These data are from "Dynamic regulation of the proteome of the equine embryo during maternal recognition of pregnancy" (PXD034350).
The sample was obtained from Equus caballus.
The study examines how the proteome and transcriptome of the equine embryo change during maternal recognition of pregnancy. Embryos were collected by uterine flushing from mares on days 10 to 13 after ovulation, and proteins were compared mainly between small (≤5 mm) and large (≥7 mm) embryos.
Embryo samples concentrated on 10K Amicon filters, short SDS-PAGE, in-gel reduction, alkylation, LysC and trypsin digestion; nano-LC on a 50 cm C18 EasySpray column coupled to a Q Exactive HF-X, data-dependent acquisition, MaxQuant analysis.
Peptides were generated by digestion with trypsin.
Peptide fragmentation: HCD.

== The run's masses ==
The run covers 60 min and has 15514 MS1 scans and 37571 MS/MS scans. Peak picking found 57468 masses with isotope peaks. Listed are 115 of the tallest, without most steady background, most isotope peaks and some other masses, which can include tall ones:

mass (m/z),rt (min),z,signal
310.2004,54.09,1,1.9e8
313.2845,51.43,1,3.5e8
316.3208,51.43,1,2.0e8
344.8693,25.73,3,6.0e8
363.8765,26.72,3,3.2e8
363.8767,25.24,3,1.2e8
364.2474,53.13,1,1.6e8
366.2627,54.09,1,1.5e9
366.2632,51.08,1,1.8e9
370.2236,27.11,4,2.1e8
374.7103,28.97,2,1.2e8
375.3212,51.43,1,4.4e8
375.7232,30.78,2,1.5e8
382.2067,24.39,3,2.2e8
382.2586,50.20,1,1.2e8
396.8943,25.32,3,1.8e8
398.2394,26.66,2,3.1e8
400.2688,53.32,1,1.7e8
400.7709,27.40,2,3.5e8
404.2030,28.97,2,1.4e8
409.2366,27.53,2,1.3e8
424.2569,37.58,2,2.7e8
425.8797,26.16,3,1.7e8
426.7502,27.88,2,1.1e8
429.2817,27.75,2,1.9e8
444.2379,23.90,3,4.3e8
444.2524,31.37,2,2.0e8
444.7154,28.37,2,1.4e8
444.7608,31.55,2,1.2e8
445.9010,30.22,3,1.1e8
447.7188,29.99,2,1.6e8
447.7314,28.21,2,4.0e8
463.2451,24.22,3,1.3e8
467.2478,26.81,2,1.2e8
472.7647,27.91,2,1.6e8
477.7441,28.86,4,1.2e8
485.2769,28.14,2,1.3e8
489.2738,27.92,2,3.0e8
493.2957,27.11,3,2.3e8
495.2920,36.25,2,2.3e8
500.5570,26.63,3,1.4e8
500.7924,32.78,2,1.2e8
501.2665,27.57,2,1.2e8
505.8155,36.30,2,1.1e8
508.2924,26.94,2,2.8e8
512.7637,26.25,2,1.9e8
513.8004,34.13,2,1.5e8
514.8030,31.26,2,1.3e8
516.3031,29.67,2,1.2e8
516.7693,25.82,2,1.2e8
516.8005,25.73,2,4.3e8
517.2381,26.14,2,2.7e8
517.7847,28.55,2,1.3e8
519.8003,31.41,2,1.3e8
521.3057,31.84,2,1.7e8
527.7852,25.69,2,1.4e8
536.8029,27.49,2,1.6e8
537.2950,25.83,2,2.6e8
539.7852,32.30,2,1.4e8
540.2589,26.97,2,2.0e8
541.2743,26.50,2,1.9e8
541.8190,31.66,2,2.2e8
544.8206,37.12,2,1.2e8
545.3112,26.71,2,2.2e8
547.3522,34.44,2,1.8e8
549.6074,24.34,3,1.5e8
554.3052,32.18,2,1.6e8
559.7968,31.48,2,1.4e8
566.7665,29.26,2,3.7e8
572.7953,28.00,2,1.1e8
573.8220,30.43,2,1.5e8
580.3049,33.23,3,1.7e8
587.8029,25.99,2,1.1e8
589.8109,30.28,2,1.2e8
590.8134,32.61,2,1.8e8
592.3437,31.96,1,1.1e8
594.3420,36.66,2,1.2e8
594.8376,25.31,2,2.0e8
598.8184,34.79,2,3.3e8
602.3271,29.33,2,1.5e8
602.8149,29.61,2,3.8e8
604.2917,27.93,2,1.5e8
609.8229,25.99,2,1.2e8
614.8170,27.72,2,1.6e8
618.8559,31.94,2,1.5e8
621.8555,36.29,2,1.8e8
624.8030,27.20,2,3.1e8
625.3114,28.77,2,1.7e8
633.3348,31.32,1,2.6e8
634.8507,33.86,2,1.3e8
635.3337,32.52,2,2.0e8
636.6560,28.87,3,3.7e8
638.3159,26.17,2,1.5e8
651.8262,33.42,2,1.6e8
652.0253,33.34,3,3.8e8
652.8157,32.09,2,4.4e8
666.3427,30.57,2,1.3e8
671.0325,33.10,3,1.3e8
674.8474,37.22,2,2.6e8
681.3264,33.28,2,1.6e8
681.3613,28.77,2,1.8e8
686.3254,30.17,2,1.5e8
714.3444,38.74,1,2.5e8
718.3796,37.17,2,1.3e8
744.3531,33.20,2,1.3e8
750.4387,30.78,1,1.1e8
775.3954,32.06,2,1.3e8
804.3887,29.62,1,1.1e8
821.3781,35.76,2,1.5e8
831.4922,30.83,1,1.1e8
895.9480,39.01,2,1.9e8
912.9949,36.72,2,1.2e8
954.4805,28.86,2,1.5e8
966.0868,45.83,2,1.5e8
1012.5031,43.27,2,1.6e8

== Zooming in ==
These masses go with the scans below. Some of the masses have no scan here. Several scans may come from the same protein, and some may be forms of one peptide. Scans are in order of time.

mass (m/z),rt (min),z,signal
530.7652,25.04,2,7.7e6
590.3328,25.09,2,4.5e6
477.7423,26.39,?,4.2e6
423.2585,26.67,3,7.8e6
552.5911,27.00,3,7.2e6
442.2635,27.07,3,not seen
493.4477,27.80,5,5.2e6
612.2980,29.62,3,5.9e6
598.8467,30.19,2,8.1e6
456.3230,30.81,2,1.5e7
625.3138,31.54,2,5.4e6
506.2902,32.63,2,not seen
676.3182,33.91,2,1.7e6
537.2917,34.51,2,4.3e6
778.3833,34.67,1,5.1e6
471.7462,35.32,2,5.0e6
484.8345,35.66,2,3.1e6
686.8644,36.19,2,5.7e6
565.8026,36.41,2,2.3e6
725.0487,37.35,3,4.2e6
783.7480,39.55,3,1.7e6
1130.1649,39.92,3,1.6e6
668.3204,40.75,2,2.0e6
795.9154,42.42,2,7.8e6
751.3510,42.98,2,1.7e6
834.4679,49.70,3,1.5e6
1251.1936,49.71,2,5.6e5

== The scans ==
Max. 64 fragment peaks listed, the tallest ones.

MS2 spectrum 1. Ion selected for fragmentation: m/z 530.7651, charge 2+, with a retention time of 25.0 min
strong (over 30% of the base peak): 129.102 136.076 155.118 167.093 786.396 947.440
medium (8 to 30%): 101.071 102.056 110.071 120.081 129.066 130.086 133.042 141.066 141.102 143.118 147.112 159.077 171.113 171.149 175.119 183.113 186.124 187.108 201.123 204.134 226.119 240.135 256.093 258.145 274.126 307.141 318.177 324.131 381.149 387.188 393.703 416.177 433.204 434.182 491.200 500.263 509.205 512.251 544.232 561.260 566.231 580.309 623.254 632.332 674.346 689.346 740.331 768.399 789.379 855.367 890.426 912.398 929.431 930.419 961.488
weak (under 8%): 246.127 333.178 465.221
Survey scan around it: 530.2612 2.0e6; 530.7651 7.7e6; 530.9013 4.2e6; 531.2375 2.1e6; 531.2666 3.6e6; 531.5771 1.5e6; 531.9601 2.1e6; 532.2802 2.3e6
Peptide: IGTDIQDNK[Carbamidomethyl] - 0.35; alternatively IGTDIQD[Carbamidomethyl]NK - 0.15; alternatively another sequence or form - 0.50
Source protein: Farnesyl pyrophosphate synthase (FDPS, A0A3Q2L3W8), if the peptide is right
Peak labels for the leading candidate: 947.440 y8, 318.177 y2, 143.118 a2, 204.134 y1, 171.113 b2, 674.346 y5, 544.232 y4-NH3, 433.204 y3, 101.071 imm(Q), 789.379 y6, 561.260 y4, 387.188 b4, 890.426 y7, 929.431 y8-H2O, 930.419 y8-NH3, 186.124 y1-H2O, 187.108 y1-NH3, 416.177 y3-NH3, 465.221 y8-H2O^2

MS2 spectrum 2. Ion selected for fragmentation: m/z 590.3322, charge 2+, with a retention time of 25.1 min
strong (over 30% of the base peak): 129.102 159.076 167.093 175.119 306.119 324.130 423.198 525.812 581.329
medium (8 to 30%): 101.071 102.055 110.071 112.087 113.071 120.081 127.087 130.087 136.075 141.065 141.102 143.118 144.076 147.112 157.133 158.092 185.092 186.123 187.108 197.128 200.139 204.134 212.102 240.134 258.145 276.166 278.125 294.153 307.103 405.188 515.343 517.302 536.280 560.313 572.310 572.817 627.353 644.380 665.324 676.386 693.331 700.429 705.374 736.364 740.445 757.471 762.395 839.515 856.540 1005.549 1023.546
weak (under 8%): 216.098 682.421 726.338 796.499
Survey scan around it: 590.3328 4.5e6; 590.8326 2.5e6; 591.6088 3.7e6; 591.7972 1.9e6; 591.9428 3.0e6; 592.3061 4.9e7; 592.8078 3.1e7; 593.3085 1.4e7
Peptide: EH[Carbamidomethyl]VIEALRR - 0.75; alternatively another sequence or form - 0.25
Source protein: Ribosomal protein L10 (RPL10, F7AYR2), if the peptide is right
Peak labels: 324.130 b2, 175.119 y1, 581.329 precursor-H2O^2, 525.812 y8^2, 423.198 b3, 306.119 b2-H2O, 110.071 imm(H), 757.471 y6, 740.445 y6-NH3, 405.188 b3-H2O, 839.515 y7-NH3, 1005.549 b8, 856.540 y7, 102.055 a1, 515.343 y4, 158.092 y1-NH3, 112.087 imm(R-NH3), 517.302 y8-NH3^2, 736.364 b6, 536.280 b4, 665.324 b5, 644.380 y5, 627.353 y5-NH3

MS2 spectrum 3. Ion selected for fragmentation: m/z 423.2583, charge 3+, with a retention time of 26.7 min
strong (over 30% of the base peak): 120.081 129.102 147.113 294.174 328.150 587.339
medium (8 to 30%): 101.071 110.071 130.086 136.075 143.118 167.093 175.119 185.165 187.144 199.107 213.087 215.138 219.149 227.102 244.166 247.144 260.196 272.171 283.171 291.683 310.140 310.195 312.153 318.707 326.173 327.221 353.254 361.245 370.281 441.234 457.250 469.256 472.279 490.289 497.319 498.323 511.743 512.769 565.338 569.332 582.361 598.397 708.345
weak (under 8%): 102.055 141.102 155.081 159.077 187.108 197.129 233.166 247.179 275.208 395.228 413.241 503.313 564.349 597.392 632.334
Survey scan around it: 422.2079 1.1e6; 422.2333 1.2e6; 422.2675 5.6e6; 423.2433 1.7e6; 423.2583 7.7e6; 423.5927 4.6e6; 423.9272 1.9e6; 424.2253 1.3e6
Peptide: KKLPDVPETLK - 0.99
Source protein: Large ribosomal subunit protein uL30 (RPL7, A0A3Q2IA43)
Peak labels: 587.339 y5, 129.102 b2^2, 294.174 y5^2, 147.113 y1, 328.150 PET internal, 130.086 y1-NH3, 361.245 y3, 227.102 PE internal, 582.361 b5, 283.171 b5-NH3^2, 490.289 y4, 187.144 TL-CO internal, 291.683 b5^2, 213.087 PD internal, 199.107 PE-CO internal, 310.140 PET-H2O internal, 353.254 b3-NH3, 569.332 y5-H2O, 441.234 y8-NH3^2, 565.338 b5-NH3, 260.196 y2, 370.281 b3, 472.279 y4-H2O, 312.153 PDV internal, 326.173 LPD internal, 215.138 TL internal, 564.349 b5-H2O, 197.129 VP internal, 102.055 imm(E)

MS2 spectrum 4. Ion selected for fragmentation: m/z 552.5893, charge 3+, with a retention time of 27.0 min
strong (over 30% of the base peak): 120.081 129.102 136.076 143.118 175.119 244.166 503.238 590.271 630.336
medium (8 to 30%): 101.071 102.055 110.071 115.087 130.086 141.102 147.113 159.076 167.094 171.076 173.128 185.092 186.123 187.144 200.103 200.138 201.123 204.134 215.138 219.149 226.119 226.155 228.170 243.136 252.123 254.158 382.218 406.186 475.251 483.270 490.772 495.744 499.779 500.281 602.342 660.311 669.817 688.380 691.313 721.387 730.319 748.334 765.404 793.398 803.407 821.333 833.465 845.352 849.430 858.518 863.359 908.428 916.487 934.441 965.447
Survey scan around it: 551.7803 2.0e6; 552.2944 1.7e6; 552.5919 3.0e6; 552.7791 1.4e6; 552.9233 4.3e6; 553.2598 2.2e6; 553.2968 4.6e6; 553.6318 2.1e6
Peptide: RPQTFYDGTSPC[Carbamidomethyl]AR - 0.99
Source protein: S-methyl-5'-thioadenosine phosphorylase (MTAP, F7C819)
Peak labels: 503.238 y4, 136.076 imm(Y), 120.081 imm(F), 630.336 b5, 590.271 y5, 175.119 y1, 483.270 b4, 252.123 y4^2, 748.334 y7, 602.342 a5, 908.428 b7, 793.398 b6, 101.071 imm(Q), 406.186 y3, 159.076 GT internal, 965.447 b8, 765.404 a6, 863.359 y8, 254.158 b2, 226.119 PQ internal, 185.092 SP internal, 730.319 y7-H2O, 845.352 y8-H2O, 691.313 y6, 382.218 b3

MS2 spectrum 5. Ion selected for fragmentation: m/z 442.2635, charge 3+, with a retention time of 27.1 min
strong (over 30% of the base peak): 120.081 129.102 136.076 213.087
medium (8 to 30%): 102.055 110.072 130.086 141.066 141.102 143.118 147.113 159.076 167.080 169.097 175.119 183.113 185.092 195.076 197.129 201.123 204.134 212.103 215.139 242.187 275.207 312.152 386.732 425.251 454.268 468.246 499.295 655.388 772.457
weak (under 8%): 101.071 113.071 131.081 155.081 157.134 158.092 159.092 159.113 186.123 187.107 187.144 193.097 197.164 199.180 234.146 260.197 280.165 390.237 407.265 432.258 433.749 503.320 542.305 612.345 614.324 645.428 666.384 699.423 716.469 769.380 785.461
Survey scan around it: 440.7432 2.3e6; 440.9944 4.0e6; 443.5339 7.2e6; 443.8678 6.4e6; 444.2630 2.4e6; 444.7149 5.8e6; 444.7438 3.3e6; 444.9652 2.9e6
Peptide: KLPDVPE[Carbamidomethyl]TLKK - 0.35; alternatively another sequence or form - 0.65
Source protein: Large ribosomal subunit protein uL30 (RPL7, A0A3Q2IA43), if the peptide is right
Peak labels: 129.102 y1-H2O, 147.113 y1, 772.457 y6, 130.086 y1-NH3, 275.207 y2, 242.187 b2, 386.732 y6^2, 454.268 b4, 542.305 y9^2

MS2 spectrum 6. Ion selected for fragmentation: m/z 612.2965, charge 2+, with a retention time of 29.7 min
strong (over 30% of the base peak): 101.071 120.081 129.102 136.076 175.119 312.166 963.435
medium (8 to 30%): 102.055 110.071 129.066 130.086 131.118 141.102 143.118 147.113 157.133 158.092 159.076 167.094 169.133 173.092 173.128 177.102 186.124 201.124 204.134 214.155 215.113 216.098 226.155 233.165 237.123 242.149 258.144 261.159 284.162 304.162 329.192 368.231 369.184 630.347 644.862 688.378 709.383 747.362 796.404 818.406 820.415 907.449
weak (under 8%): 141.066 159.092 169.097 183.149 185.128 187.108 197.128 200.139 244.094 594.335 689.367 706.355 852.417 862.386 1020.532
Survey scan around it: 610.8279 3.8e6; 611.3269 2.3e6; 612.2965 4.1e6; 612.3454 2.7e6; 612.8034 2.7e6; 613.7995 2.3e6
Peptide: FITDNTVEER - 0.80; alternatively another sequence or form - 0.20
Source protein: SWI/SNF related, matrix associated, actin dependent regulator of chromatin, subfamily a, member 5 (SMARCA5, F7AE75), if the peptide is right
Peak labels: 120.081 imm(F), 175.119 y1, 963.435 y8, 233.165 a2, 747.362 y6, 261.159 b2, 304.162 y2, 158.092 y1-NH3, 102.055 imm(E), 862.386 y7

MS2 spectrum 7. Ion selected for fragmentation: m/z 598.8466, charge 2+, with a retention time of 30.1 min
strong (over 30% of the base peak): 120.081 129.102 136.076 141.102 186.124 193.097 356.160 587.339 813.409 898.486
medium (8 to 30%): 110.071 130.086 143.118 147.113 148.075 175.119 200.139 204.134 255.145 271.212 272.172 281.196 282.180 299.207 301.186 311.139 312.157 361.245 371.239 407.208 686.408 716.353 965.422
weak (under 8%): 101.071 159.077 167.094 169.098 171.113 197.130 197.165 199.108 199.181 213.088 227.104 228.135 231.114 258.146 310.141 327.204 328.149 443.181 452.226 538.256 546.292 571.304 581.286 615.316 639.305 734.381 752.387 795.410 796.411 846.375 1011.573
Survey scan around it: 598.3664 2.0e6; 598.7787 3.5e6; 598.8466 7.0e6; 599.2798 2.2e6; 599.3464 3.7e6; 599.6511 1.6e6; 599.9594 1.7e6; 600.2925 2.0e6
Against scan 3, this peptide measures about 71.07 Da lighter. The peaks in common include scan 3's y1, y3 and y5. Moved by the same mass: scan 3's b3 to 299.207 (b2 here).
Peptide: [Carbamidomethyl]-KLPDVPETLK - 0.75; alternatively K[Carbamidomethyl]LPDVPETLK - 0.15
Source protein: Large ribosomal subunit protein uL30 (RPL7, A0A3Q2IA43)
Peak labels for the leading candidate: 186.124 b1, 898.486 y8, 587.339 y5, 129.102 y1-H2O, 686.408 y6, 147.113 y1, 299.207 b2, 130.086 y1-NH3, 282.180 b2-NH3, 281.196 b2-H2O, 271.212 a2, 312.157 PDV internal, 361.245 y3, 328.149 PET internal, 310.141 PET-H2O internal, 1011.573 y9

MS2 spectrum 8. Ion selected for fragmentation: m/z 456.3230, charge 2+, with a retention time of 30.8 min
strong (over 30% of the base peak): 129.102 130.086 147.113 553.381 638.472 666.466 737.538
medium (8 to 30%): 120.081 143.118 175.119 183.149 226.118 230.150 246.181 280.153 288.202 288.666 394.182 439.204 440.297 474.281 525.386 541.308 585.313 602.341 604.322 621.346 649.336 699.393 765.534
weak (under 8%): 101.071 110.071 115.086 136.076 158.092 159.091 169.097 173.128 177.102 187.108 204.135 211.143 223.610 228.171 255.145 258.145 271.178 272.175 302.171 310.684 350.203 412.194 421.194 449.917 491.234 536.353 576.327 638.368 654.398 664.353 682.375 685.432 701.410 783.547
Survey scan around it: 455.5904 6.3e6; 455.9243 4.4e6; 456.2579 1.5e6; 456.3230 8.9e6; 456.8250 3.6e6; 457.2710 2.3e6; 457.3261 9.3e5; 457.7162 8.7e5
Peptide: GLRILLVK - 0.98
Source protein: Poly [ADP-ribose] polymerase (PARP14, F6S1K6)
Peak labels: 666.466 b6, 553.381 b5, 129.102 y1-H2O, 147.113 y1, 130.086 y1-NH3, 638.472 a6, 737.538 a7, 765.534 b7, 246.181 y2, 440.297 b4, 525.386 a5, 143.118 a2, 228.171 y2-H2O, 536.353 b5-NH3

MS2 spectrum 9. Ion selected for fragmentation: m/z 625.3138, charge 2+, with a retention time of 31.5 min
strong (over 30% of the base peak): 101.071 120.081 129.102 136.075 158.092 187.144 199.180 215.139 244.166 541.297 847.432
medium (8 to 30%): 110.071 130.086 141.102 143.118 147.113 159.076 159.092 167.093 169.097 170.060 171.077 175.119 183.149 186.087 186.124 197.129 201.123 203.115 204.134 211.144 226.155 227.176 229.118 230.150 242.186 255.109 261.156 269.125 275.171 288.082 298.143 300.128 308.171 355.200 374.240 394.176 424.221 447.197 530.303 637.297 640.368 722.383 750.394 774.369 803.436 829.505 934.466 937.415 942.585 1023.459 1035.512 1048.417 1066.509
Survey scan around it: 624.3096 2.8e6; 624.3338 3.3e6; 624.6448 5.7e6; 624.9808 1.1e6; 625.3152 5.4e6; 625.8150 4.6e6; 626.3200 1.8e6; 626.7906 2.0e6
Peptide: [Carbamidomethyl]-AGNFYVPAEPK - 0.70; alternatively another sequence or form - 0.30
Source protein: Large ribosomal subunit protein uL30 (RPL7, A0A3Q2IA43), if the peptide is right
Peak labels: 541.297 y5, 129.102 y1-H2O, 101.071 a1, 244.166 y2, 120.081 imm(F), 158.092 a2, 136.075 imm(Y), 147.113 y1, 186.087 b2, 447.197 b4, 130.086 y1-NH3, 640.368 y6, 300.128 b3, 803.436 y7, 355.200 y3-H2O, 226.155 y2-H2O

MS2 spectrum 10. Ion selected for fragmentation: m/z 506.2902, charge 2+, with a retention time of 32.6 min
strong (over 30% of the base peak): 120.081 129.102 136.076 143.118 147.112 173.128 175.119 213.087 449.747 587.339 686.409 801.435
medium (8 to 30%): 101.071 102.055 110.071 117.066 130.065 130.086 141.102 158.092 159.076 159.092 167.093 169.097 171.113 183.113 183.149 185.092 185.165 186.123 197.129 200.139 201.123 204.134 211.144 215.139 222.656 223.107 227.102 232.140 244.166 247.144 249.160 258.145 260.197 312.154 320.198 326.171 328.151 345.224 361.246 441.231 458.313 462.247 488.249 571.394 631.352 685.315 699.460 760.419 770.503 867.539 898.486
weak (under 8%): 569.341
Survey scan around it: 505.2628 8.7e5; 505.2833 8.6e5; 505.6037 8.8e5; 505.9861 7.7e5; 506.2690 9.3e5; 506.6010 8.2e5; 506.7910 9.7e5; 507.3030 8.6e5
Relative to scan 3, the neutral mass is about 256.19 Da lighter. The peaks in common include that scan's y1, y2, y3 and y5. Shifted by that mass: scan 3's b5 to 326.171 (b3 here).
Peptide: LPDVPETLK - 0.99
Source protein: Large ribosomal subunit protein uL30 (RPL7, A0A3Q2IA43)
Peak labels: 587.339 y5, 449.747 y8^2, 129.102 y1-H2O, 801.435 y7, 147.112 y1, 686.409 y6, 898.486 y8, 312.154 PDV internal, 130.086 y1-NH3, 183.149 a2, 260.197 y2, 328.151 PET internal, 441.231 y8-NH3^2, 361.246 y3, 211.144 b2, 326.171 b3, 102.055 imm(E)

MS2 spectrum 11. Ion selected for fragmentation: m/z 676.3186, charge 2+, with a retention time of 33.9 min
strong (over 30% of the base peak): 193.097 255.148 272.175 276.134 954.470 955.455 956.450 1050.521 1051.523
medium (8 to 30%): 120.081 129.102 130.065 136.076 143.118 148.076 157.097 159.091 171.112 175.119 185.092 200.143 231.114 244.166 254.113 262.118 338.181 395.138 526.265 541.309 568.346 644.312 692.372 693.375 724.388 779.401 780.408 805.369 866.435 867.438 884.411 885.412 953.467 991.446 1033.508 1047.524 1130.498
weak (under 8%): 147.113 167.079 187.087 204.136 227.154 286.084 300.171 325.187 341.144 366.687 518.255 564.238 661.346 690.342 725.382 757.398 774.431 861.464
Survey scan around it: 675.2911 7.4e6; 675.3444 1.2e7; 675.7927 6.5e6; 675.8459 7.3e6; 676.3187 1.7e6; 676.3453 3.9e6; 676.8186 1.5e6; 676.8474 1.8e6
Peptide: FNVWDTAGQE[Carbamidomethyl]K - 0.40; alternatively another sequence or form - 0.60
Source protein: GTP-binding nuclear protein Ran (RAN, A0A3Q2HC57), if the peptide is right
Peak labels: 262.118 b2, 120.081 imm(F), 159.091 imm(W), 129.102 y1-H2O, 991.446 y8, 805.369 y7, 690.342 y6, 518.255 y4, 147.113 y1

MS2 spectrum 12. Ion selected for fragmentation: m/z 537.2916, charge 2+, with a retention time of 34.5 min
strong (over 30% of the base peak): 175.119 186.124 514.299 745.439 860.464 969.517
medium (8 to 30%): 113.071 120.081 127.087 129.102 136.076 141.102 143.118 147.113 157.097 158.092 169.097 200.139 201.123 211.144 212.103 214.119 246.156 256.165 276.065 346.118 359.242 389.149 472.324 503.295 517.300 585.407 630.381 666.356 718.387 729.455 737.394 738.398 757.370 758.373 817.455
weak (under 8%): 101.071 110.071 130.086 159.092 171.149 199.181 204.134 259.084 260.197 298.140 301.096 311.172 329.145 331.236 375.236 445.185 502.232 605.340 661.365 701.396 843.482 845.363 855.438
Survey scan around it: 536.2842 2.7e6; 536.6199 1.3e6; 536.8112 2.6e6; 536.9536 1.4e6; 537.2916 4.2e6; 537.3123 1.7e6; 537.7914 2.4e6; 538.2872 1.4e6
Peptide: NVDC[Carbamidomethyl]ILLAR - 0.99
Source protein: S-methyl-5'-thioadenosine phosphorylase (MTAP, F7C819)
Peak labels: 186.124 a2, 860.464 y7, 745.439 y6, 175.119 y1, 472.324 y4, 214.119 b2, 585.407 y5, 359.242 y3, 158.092 y1-NH3, 389.149 DC[Carbamidomethyl]I internal, 246.156 y2, 502.232 DC[Carbamidomethyl]IL internal, 329.145 b3

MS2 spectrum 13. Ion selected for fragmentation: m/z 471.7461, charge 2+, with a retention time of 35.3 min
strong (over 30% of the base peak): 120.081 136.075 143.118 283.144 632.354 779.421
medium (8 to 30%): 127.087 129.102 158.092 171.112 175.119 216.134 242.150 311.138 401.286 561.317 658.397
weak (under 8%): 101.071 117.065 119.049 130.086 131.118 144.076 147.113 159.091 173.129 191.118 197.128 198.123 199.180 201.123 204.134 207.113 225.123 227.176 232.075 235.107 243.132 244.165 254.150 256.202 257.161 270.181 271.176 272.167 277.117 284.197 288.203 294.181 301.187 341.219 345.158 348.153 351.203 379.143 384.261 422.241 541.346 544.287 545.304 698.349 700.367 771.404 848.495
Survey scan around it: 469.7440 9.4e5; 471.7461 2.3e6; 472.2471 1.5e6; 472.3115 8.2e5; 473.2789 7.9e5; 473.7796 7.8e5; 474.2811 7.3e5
Peptide: YFAC[Carbamidomethyl]LLR - 0.99
Source protein: NADH dehydrogenase [ubiquinone] 1 beta subcomplex subunit 9 (NDUFB9, F7CIH7)
Peak labels: 136.075 imm(Y), 632.354 y5, 283.144 a2, 120.081 imm(F), 779.421 y6, 561.317 y4, 175.119 y1, 311.138 b2, 158.092 y1-NH3, 401.286 y3, 345.158 AC[Carbamidomethyl]L internal, 232.075 AC[Carbamidomethyl] internal, 271.176 y2-NH3, 288.203 y2, 199.180 LL-CO internal, 544.287 y4-NH3, 227.176 LL internal, 379.143 FAC[Carbamidomethyl] internal, 384.261 y3-NH3

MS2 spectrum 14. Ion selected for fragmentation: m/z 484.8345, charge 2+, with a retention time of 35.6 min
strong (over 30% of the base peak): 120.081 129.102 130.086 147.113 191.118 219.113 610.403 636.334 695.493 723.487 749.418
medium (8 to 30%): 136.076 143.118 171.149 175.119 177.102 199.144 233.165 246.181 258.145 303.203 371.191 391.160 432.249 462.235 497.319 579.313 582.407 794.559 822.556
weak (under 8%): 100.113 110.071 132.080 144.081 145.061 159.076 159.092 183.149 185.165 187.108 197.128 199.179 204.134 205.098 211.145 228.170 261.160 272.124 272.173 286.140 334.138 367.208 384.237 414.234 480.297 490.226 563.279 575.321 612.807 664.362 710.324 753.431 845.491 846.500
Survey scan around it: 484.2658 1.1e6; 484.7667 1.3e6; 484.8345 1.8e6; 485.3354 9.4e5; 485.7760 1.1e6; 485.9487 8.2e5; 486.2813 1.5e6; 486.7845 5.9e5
Relative to scan 8, this peptide measures about 57.02 Da heavier. Recurring here: scan 8's y1 and y2. Shifted by that mass: scan 8's b4 to 497.319, b5 to 610.403, b6 to 723.487, b7 to 822.556.
Peptide: [Carbamidomethyl]-GLRILLVK - 0.65; alternatively another sequence or form - 0.35
Source protein: Poly [ADP-ribose] polymerase (PARP14, F6S1K6), if the peptide is right
Peak labels: 723.487 b6, 610.403 b5, 147.113 y1, 129.102 y1-H2O, 130.086 y1-NH3, 695.493 a6, 794.559 a7, 822.556 b7, 246.181 y2, 497.319 b4, 582.407 a5, 384.237 b3, 228.170 y2-H2O, 480.297 b4-NH3, 367.208 b3-NH3

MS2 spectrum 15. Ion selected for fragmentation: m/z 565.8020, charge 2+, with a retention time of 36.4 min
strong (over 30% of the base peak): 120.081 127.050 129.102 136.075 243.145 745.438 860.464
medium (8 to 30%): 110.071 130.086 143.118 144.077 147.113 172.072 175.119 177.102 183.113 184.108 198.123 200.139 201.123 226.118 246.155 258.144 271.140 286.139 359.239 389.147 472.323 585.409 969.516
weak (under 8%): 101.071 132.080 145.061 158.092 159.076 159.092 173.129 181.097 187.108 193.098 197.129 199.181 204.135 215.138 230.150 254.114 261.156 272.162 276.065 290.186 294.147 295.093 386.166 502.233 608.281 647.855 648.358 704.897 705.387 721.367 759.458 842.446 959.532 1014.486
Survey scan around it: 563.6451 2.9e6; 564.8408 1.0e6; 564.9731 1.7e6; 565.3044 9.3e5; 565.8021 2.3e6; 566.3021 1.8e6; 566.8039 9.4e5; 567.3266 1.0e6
Relative to scan 12, this peptide measures about 57.02 Da heavier. Recurring here: scan 12's y1, y2, y3, y4, y5, y6 and y7. Shifted by that mass: scan 12's b2 to 271.140, b3 to 386.166.
Peptide: [Carbamidomethyl]-NVDC[Carbamidomethyl]ILLAR - 0.85; alternatively another sequence or form - 0.15
Source protein: S-methyl-5'-thioadenosine phosphorylase (MTAP, F7C819)
Peak labels: 860.464 y7, 243.145 a2, 745.438 y6, 472.323 y4, 144.077 a1, 175.119 y1, 172.072 b1, 359.239 y3, 585.409 y5, 246.155 y2, 389.147 DC[Carbamidomethyl]I internal, 271.140 b2, 959.532 y8, 502.233 DC[Carbamidomethyl]IL internal, 158.092 y1-NH3, 276.065 DC[Carbamidomethyl] internal, 842.446 y7-H2O, 254.114 b2-NH3, 386.166 b3

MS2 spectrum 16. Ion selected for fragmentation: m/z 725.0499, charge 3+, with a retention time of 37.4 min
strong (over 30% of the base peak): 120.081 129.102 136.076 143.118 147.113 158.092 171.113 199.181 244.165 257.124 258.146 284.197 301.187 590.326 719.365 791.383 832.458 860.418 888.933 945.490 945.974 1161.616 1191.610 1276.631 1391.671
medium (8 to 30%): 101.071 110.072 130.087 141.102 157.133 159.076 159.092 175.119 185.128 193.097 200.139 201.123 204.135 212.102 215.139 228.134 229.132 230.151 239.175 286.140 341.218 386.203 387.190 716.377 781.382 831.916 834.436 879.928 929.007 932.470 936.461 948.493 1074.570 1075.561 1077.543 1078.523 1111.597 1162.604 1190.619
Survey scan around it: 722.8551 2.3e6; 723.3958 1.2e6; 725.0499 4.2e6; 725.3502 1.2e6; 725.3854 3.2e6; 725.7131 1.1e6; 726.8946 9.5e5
Peptide: IGIIGGTGLDDSEILEGRTEK - 0.99
Source protein: S-methyl-5'-thioadenosine phosphorylase (MTAP, F7C819)
Peak labels: 888.933 y17^2, 129.102 y1-H2O, 143.118 a2, 832.458 y7, 284.197 b3, 590.326 y5, 945.490 y18^2, 171.113 b2, 719.365 y6, 147.113 y1, 1391.671 y12, 1161.616 y10, 860.418 y16^2, 258.146 y2-H2O, 1276.631 y11, 159.076 GT internal, 781.382 y14^2, 130.087 y1-NH3, 387.190 TGLD internal, 879.928 y17-H2O^2, 831.916 y15^2, 228.134 IGG internal, 286.140 GLD internal, 936.461 y18-H2O^2, 1074.570 y9, 341.218 GIIG internal

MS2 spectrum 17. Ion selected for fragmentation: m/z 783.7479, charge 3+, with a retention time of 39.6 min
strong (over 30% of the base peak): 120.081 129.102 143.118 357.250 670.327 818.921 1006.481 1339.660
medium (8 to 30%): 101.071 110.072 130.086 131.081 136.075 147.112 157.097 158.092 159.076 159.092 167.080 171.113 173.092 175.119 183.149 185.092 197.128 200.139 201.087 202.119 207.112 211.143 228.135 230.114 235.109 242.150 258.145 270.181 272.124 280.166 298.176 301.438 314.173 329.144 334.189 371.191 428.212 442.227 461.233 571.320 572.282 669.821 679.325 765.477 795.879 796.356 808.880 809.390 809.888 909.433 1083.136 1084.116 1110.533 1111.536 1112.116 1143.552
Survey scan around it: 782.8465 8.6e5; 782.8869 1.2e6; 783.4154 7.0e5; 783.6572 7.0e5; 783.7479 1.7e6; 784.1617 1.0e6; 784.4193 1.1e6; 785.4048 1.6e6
Peptide: GIAEAVGLPSIPVHPIGYDDAQK picked at isotope +2 - 0.99
Source protein: glutamate carboxypeptidase II (FOLH1, A0A3Q2HLX0)
Peak labels: 1006.481 y9, 1339.660 y12, 129.102 y1-H2O, 670.327 y12^2, 143.118 a2, 818.921 y15^2, 171.113 b2, 242.150 b3, 136.075 imm(Y), 272.124 AEA internal, 147.112 y1, 280.166 LPS-H2O internal, 314.173 IAE internal, 110.072 imm(H), 228.135 AVG internal, 334.189 PVH internal, 796.356 y7, 101.071 imm(Q), 270.181 VGL internal, 1143.552 y10, 298.176 LPS internal, 371.191 b4, 442.227 b5, 461.233 y4, 258.145 y2-NH3, 572.282 y10^2, 909.433 y8, 130.086 y1-NH3

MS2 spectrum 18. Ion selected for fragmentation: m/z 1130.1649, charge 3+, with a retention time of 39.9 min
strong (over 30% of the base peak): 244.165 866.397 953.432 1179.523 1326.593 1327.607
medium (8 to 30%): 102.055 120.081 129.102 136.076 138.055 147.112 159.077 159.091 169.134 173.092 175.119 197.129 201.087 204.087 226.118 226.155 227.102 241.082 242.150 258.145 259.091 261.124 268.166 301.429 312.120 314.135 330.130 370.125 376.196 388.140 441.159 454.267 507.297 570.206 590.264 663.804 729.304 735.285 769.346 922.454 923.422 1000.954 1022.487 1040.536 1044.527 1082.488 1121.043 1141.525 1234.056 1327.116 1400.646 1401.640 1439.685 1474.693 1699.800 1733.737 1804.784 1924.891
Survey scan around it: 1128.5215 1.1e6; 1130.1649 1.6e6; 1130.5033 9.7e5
Peptide: EAEEEFWYNQHPQPYIFPESPGGTSYER picked at isotope +1 - 0.98
Source protein: NADH dehydrogenase [ubiquinone] 1 beta subcomplex subunit 9 (NDUFB9, F7CIH7)
Peak labels: 1179.523 y11, 866.397 y8, 1327.607 y22^2+i, 1326.593 y12, 953.432 y9, 259.091 EE internal, 159.091 imm(W), 590.264 y11^2, 663.804 y12^2, 136.076 imm(Y), 1234.056 y21^2, 241.082 EE-H2O internal, 226.118 PQ internal, 201.087 b2, 312.120 b3-H2O, 1699.800 y15, 261.124 PY internal, 227.102 PE internal, 1022.487 y18-H2O^2, 175.119 y1, 1400.646 y23^2, 1327.116 y22^2, 1924.891 y17, 1439.685 y13, 330.130 b3, 120.081 imm(F), 1082.488 y10, 441.159 b4-H2O, 173.092 a2, 159.077 GT internal, 102.055 a1, 769.346 y7, 735.285 b6, 570.206 b5-H2O, 314.135 PES internal

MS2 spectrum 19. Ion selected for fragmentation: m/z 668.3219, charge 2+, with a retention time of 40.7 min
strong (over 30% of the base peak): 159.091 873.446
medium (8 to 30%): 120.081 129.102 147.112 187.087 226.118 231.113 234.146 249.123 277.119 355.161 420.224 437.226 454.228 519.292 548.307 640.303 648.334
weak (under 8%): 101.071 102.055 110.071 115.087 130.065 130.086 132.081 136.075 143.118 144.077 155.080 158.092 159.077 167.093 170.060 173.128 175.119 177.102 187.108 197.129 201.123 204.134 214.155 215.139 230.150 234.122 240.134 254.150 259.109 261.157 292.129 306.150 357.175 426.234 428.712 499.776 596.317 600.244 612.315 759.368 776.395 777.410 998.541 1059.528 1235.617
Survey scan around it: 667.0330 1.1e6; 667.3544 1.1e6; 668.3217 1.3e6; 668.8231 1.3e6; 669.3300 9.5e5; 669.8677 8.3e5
Peptide: EFWPQEVWSK - 0.99
Source protein: Squalene synthase (FDFT1, F6T8T2)
Peak labels: 159.091 imm(W), 873.446 y7, 249.123 a2, 120.081 imm(F), 129.102 y1-H2O, 355.161 PQE internal, 454.228 PQEV internal, 437.226 y7^2, 420.224 y3, 226.118 PQ internal, 277.119 b2, 147.112 y1, 519.292 y4, 648.334 y5, 234.146 y2, 759.368 y6-NH3, 130.086 y1-NH3, 776.395 y6, 259.109 b2-H2O, 1059.528 y8, 101.071 imm(Q), 102.055 a1, 428.712 y7-NH3^2, 357.175 QEV internal

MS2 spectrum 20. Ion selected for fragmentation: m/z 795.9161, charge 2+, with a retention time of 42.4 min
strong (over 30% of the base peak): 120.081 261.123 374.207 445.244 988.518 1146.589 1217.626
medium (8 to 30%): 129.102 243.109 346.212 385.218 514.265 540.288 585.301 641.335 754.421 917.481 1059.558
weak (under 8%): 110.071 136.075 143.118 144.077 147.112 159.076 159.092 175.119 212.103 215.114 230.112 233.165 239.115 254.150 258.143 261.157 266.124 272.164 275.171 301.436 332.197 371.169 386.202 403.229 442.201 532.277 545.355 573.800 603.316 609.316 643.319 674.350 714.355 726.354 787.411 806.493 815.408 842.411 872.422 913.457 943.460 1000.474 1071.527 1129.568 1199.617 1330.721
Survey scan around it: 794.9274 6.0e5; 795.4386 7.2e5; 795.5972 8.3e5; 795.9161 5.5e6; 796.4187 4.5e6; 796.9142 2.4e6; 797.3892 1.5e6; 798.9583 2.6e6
Peptide: [Acetyl]-AFLASAAYLTHQQK - 0.99
Source protein: NADH dehydrogenase [ubiquinone] 1 beta subcomplex subunit 9 (NDUFB9, F7CIH7)
Peak labels: 261.123 b2, 374.207 b3, 120.081 imm(F), 1146.589 y10, 1217.626 y11, 445.244 b4, 988.518 y8, 641.335 y5, 917.481 y7, 540.288 y4, 346.212 a3, 1059.558 y9, 585.301 b6-H2O, 514.265 b5-H2O, 754.421 y6, 129.102 y1-H2O, 385.218 y3-H2O, 386.202 y3-NH3, 674.350 b7, 266.124 HQ internal, 403.229 y3, 532.277 b5, 233.165 FL-CO internal, 136.075 imm(Y), 1330.721 y12, 603.316 b6, 147.112 y1, 261.157 FL internal, 159.076 AS internal, 258.143 y2-NH3, 714.355 b13-NH3^2, 212.103 ASA-H2O internal, 1199.617 y11-H2O, 110.071 imm(H), 1129.568 y10-NH3, 609.316 y11^2, 275.171 y2, 239.115 TH internal, 230.112 ASA internal, 573.800 y10^2, 332.197 FLA internal, 787.411 precursor-NH3^2

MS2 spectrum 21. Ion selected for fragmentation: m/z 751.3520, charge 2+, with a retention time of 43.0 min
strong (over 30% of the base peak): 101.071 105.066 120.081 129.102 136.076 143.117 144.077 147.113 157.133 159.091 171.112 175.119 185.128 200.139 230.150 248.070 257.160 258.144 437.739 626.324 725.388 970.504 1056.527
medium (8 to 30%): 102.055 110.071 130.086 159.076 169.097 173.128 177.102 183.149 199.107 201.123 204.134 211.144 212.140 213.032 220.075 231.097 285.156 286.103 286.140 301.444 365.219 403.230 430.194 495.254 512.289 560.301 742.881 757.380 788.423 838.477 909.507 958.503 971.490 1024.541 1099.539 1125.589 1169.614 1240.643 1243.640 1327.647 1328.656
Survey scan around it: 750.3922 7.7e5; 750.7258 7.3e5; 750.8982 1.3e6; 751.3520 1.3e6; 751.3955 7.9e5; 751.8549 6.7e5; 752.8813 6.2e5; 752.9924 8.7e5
Peptide: SC[Carbamidomethyl]ETDALVNFFAK - 0.99
Source protein: SEC24 homolog D, COPII coat complex component (SEC24D, A0A5F5PRG7)
Peak labels: 120.081 imm(F), 129.102 y1-H2O, 248.070 b2, 147.113 y1, 626.324 y5, 725.388 y6, 200.139 y2-H2O, 201.123 y2-NH3, 1125.589 y10, 130.086 y1-NH3, 102.055 imm(E), 909.507 y8, 220.075 a2, 495.254 y4-NH3, 512.289 y4, 365.219 y3, 1024.541 y9, 838.477 y7

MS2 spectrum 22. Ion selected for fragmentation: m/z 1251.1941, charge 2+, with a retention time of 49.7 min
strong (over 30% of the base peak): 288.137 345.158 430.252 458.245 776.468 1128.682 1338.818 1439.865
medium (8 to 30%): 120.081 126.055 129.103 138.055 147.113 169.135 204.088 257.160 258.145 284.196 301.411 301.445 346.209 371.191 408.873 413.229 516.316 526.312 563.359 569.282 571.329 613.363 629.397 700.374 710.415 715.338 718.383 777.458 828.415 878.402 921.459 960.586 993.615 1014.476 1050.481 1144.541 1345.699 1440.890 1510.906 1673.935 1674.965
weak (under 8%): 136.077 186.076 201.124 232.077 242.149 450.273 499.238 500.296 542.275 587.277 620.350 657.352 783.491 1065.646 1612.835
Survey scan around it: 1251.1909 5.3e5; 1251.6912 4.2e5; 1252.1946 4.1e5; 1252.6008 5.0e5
Peptide: [Carbamyl]-LMGLIEQYATPLPAAIFLGLAQK - 0.90
Source protein: Farnesyl pyrophosphate synthase (FDPS, A0A3Q2L3W8)
Peak labels: 1338.818 y13, 345.158 b3, 458.245 b4, 1128.682 y11, 1439.865 y14, 776.468 y7, 288.137 b2, 430.252 a4, 516.316 y5, 1510.906 y15, 563.359 PLPAAI internal, 346.209 y3, 284.196 GLI internal, 371.191 IEQ internal, 571.329 b5, 960.586 y9, 629.397 y6, 120.081 imm(F), 258.145 y2-NH3, 257.160 y2-H2O, 129.103 a1, 147.113 y1, 700.374 b6, 1612.835 b15, 450.273 PLPAA internal, 136.077 imm(Y), 242.149 GLA internal

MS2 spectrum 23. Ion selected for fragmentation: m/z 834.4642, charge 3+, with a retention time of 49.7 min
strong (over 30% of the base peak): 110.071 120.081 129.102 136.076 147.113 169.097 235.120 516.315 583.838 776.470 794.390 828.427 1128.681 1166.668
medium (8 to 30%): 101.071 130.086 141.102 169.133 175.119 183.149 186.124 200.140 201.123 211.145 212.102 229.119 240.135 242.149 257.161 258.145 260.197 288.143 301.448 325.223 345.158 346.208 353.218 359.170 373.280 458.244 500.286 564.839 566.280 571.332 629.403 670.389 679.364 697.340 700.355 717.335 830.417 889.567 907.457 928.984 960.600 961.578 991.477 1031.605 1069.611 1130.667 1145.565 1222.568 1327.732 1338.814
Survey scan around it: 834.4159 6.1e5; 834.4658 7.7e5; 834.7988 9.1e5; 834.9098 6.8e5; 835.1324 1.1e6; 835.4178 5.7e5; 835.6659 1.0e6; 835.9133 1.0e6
Same neutral mass as scan 22, at another charge and at about the same time. The peaks in common include that scan's y1, y3, y5, y6, y7, y9, y11 and y13.
Peptide: [Carbamyl]-LMGLIEQYATPLPAAIFLGLAQK - 0.75; alternatively another sequence or form - 0.25
Source protein: Farnesyl pyrophosphate synthase (FDPS, A0A3Q2L3W8), if the peptide is right
Peak labels: 1128.681 y11, 136.076 imm(Y), 129.102 a1, 776.470 y7, 169.097 PA internal, 120.081 imm(F), 147.113 y1, 516.315 y5, 828.427 b7, 240.135 PAA internal, 288.143 b2, 141.102 PA-CO internal, 183.149 PL-CO internal, 564.839 y11^2, 1338.814 y13, 345.158 b3, 960.600 y9, 629.403 y6, 458.244 b4, 130.086 y1-NH3, 346.208 y3, 889.567 y8, 571.332 b5, 211.145 PL internal, 258.145 y2-NH3, 353.218 LPAA internal, 1031.605 y10, 257.161 y2-H2O, 101.071 imm(Q), 1145.565 b10-H2O, 991.477 b8, 500.286 PAAIF internal, 242.149 GLA internal

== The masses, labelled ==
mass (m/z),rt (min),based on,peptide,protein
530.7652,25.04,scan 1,IGTDIQDNK[Carbamidomethyl] (only a guess),"FDPS, if the peptide is right"
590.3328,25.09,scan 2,EH[Carbamidomethyl]VIEALRR (uncertain),"RPL10, if the peptide is right"
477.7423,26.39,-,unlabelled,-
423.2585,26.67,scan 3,KKLPDVPETLK,RPL7
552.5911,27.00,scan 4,RPQTFYDGTSPC[Carbamidomethyl]AR,MTAP
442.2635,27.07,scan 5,KLPDVPE[Carbamidomethyl]TLKK (only a guess),"RPL7, if the peptide is right"
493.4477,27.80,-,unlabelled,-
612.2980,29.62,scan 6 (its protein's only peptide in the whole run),FITDNTVEER (uncertain),"SMARCA5, if the peptide is right (rests on one peptide)"
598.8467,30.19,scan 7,[Carbamidomethyl]-KLPDVPETLK (site uncertain),RPL7
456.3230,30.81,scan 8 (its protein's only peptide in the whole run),GLRILLVK,PARP14 (rests on one peptide)
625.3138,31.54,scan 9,[Carbamidomethyl]-AGNFYVPAEPK (uncertain),"RPL7, if the peptide is right"
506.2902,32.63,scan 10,LPDVPETLK,RPL7
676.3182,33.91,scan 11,FNVWDTAGQE[Carbamidomethyl]K (only a guess),"RAN, if the peptide is right"
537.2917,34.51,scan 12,NVDC[Carbamidomethyl]ILLAR,MTAP
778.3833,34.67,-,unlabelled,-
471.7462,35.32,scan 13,YFAC[Carbamidomethyl]LLR,NDUFB9
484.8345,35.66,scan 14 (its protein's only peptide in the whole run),[Carbamidomethyl]-GLRILLVK (uncertain),"PARP14, if the peptide is right (rests on one peptide)"
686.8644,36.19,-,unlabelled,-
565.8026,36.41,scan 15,[Carbamidomethyl]-NVDC[Carbamidomethyl]ILLAR,MTAP
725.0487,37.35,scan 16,IGIIGGTGLDDSEILEGRTEK,MTAP
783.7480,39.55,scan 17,GIAEAVGLPSIPVHPIGYDDAQK picked at isotope +2,FOLH1
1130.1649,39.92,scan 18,EAEEEFWYNQHPQPYIFPESPGGTSYER picked at isotope +1,NDUFB9
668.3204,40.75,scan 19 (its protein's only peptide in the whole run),EFWPQEVWSK,FDFT1 (rests on one peptide)
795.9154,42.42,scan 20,[Acetyl]-AFLASAAYLTHQQK,NDUFB9
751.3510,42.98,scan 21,SC[Carbamidomethyl]ETDALVNFFAK,SEC24D
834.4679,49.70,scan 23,[Carbamyl]-LMGLIEQYATPLPAAIFLGLAQK (uncertain),"FDPS, if the peptide is right"
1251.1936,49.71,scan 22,[Carbamyl]-LMGLIEQYATPLPAAIFLGLAQK,FDPS

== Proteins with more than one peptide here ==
- Scans 3, 7 and 10: 3 peptides of Large ribosomal subunit protein uL30 (RPL7, A0A3Q2IA43). These scans cover residues 22-32 of its 261 residues. Scans 5 and 9 may belong here too.
- Scans 4, 12, 15 and 16: 3 peptides of S-methyl-5'-thioadenosine phosphorylase (MTAP, F7C819). These scans cover residues 12-32, 52-60 and 120-133 of its 283 residues.
- Scans 13, 18 and 20: 3 peptides of NADH dehydrogenase [ubiquinone] 1 beta subcomplex subunit 9 (NDUFB9, F7CIH7). These scans cover residues 2-15, 39-45 and 66-93 of its 179 residues.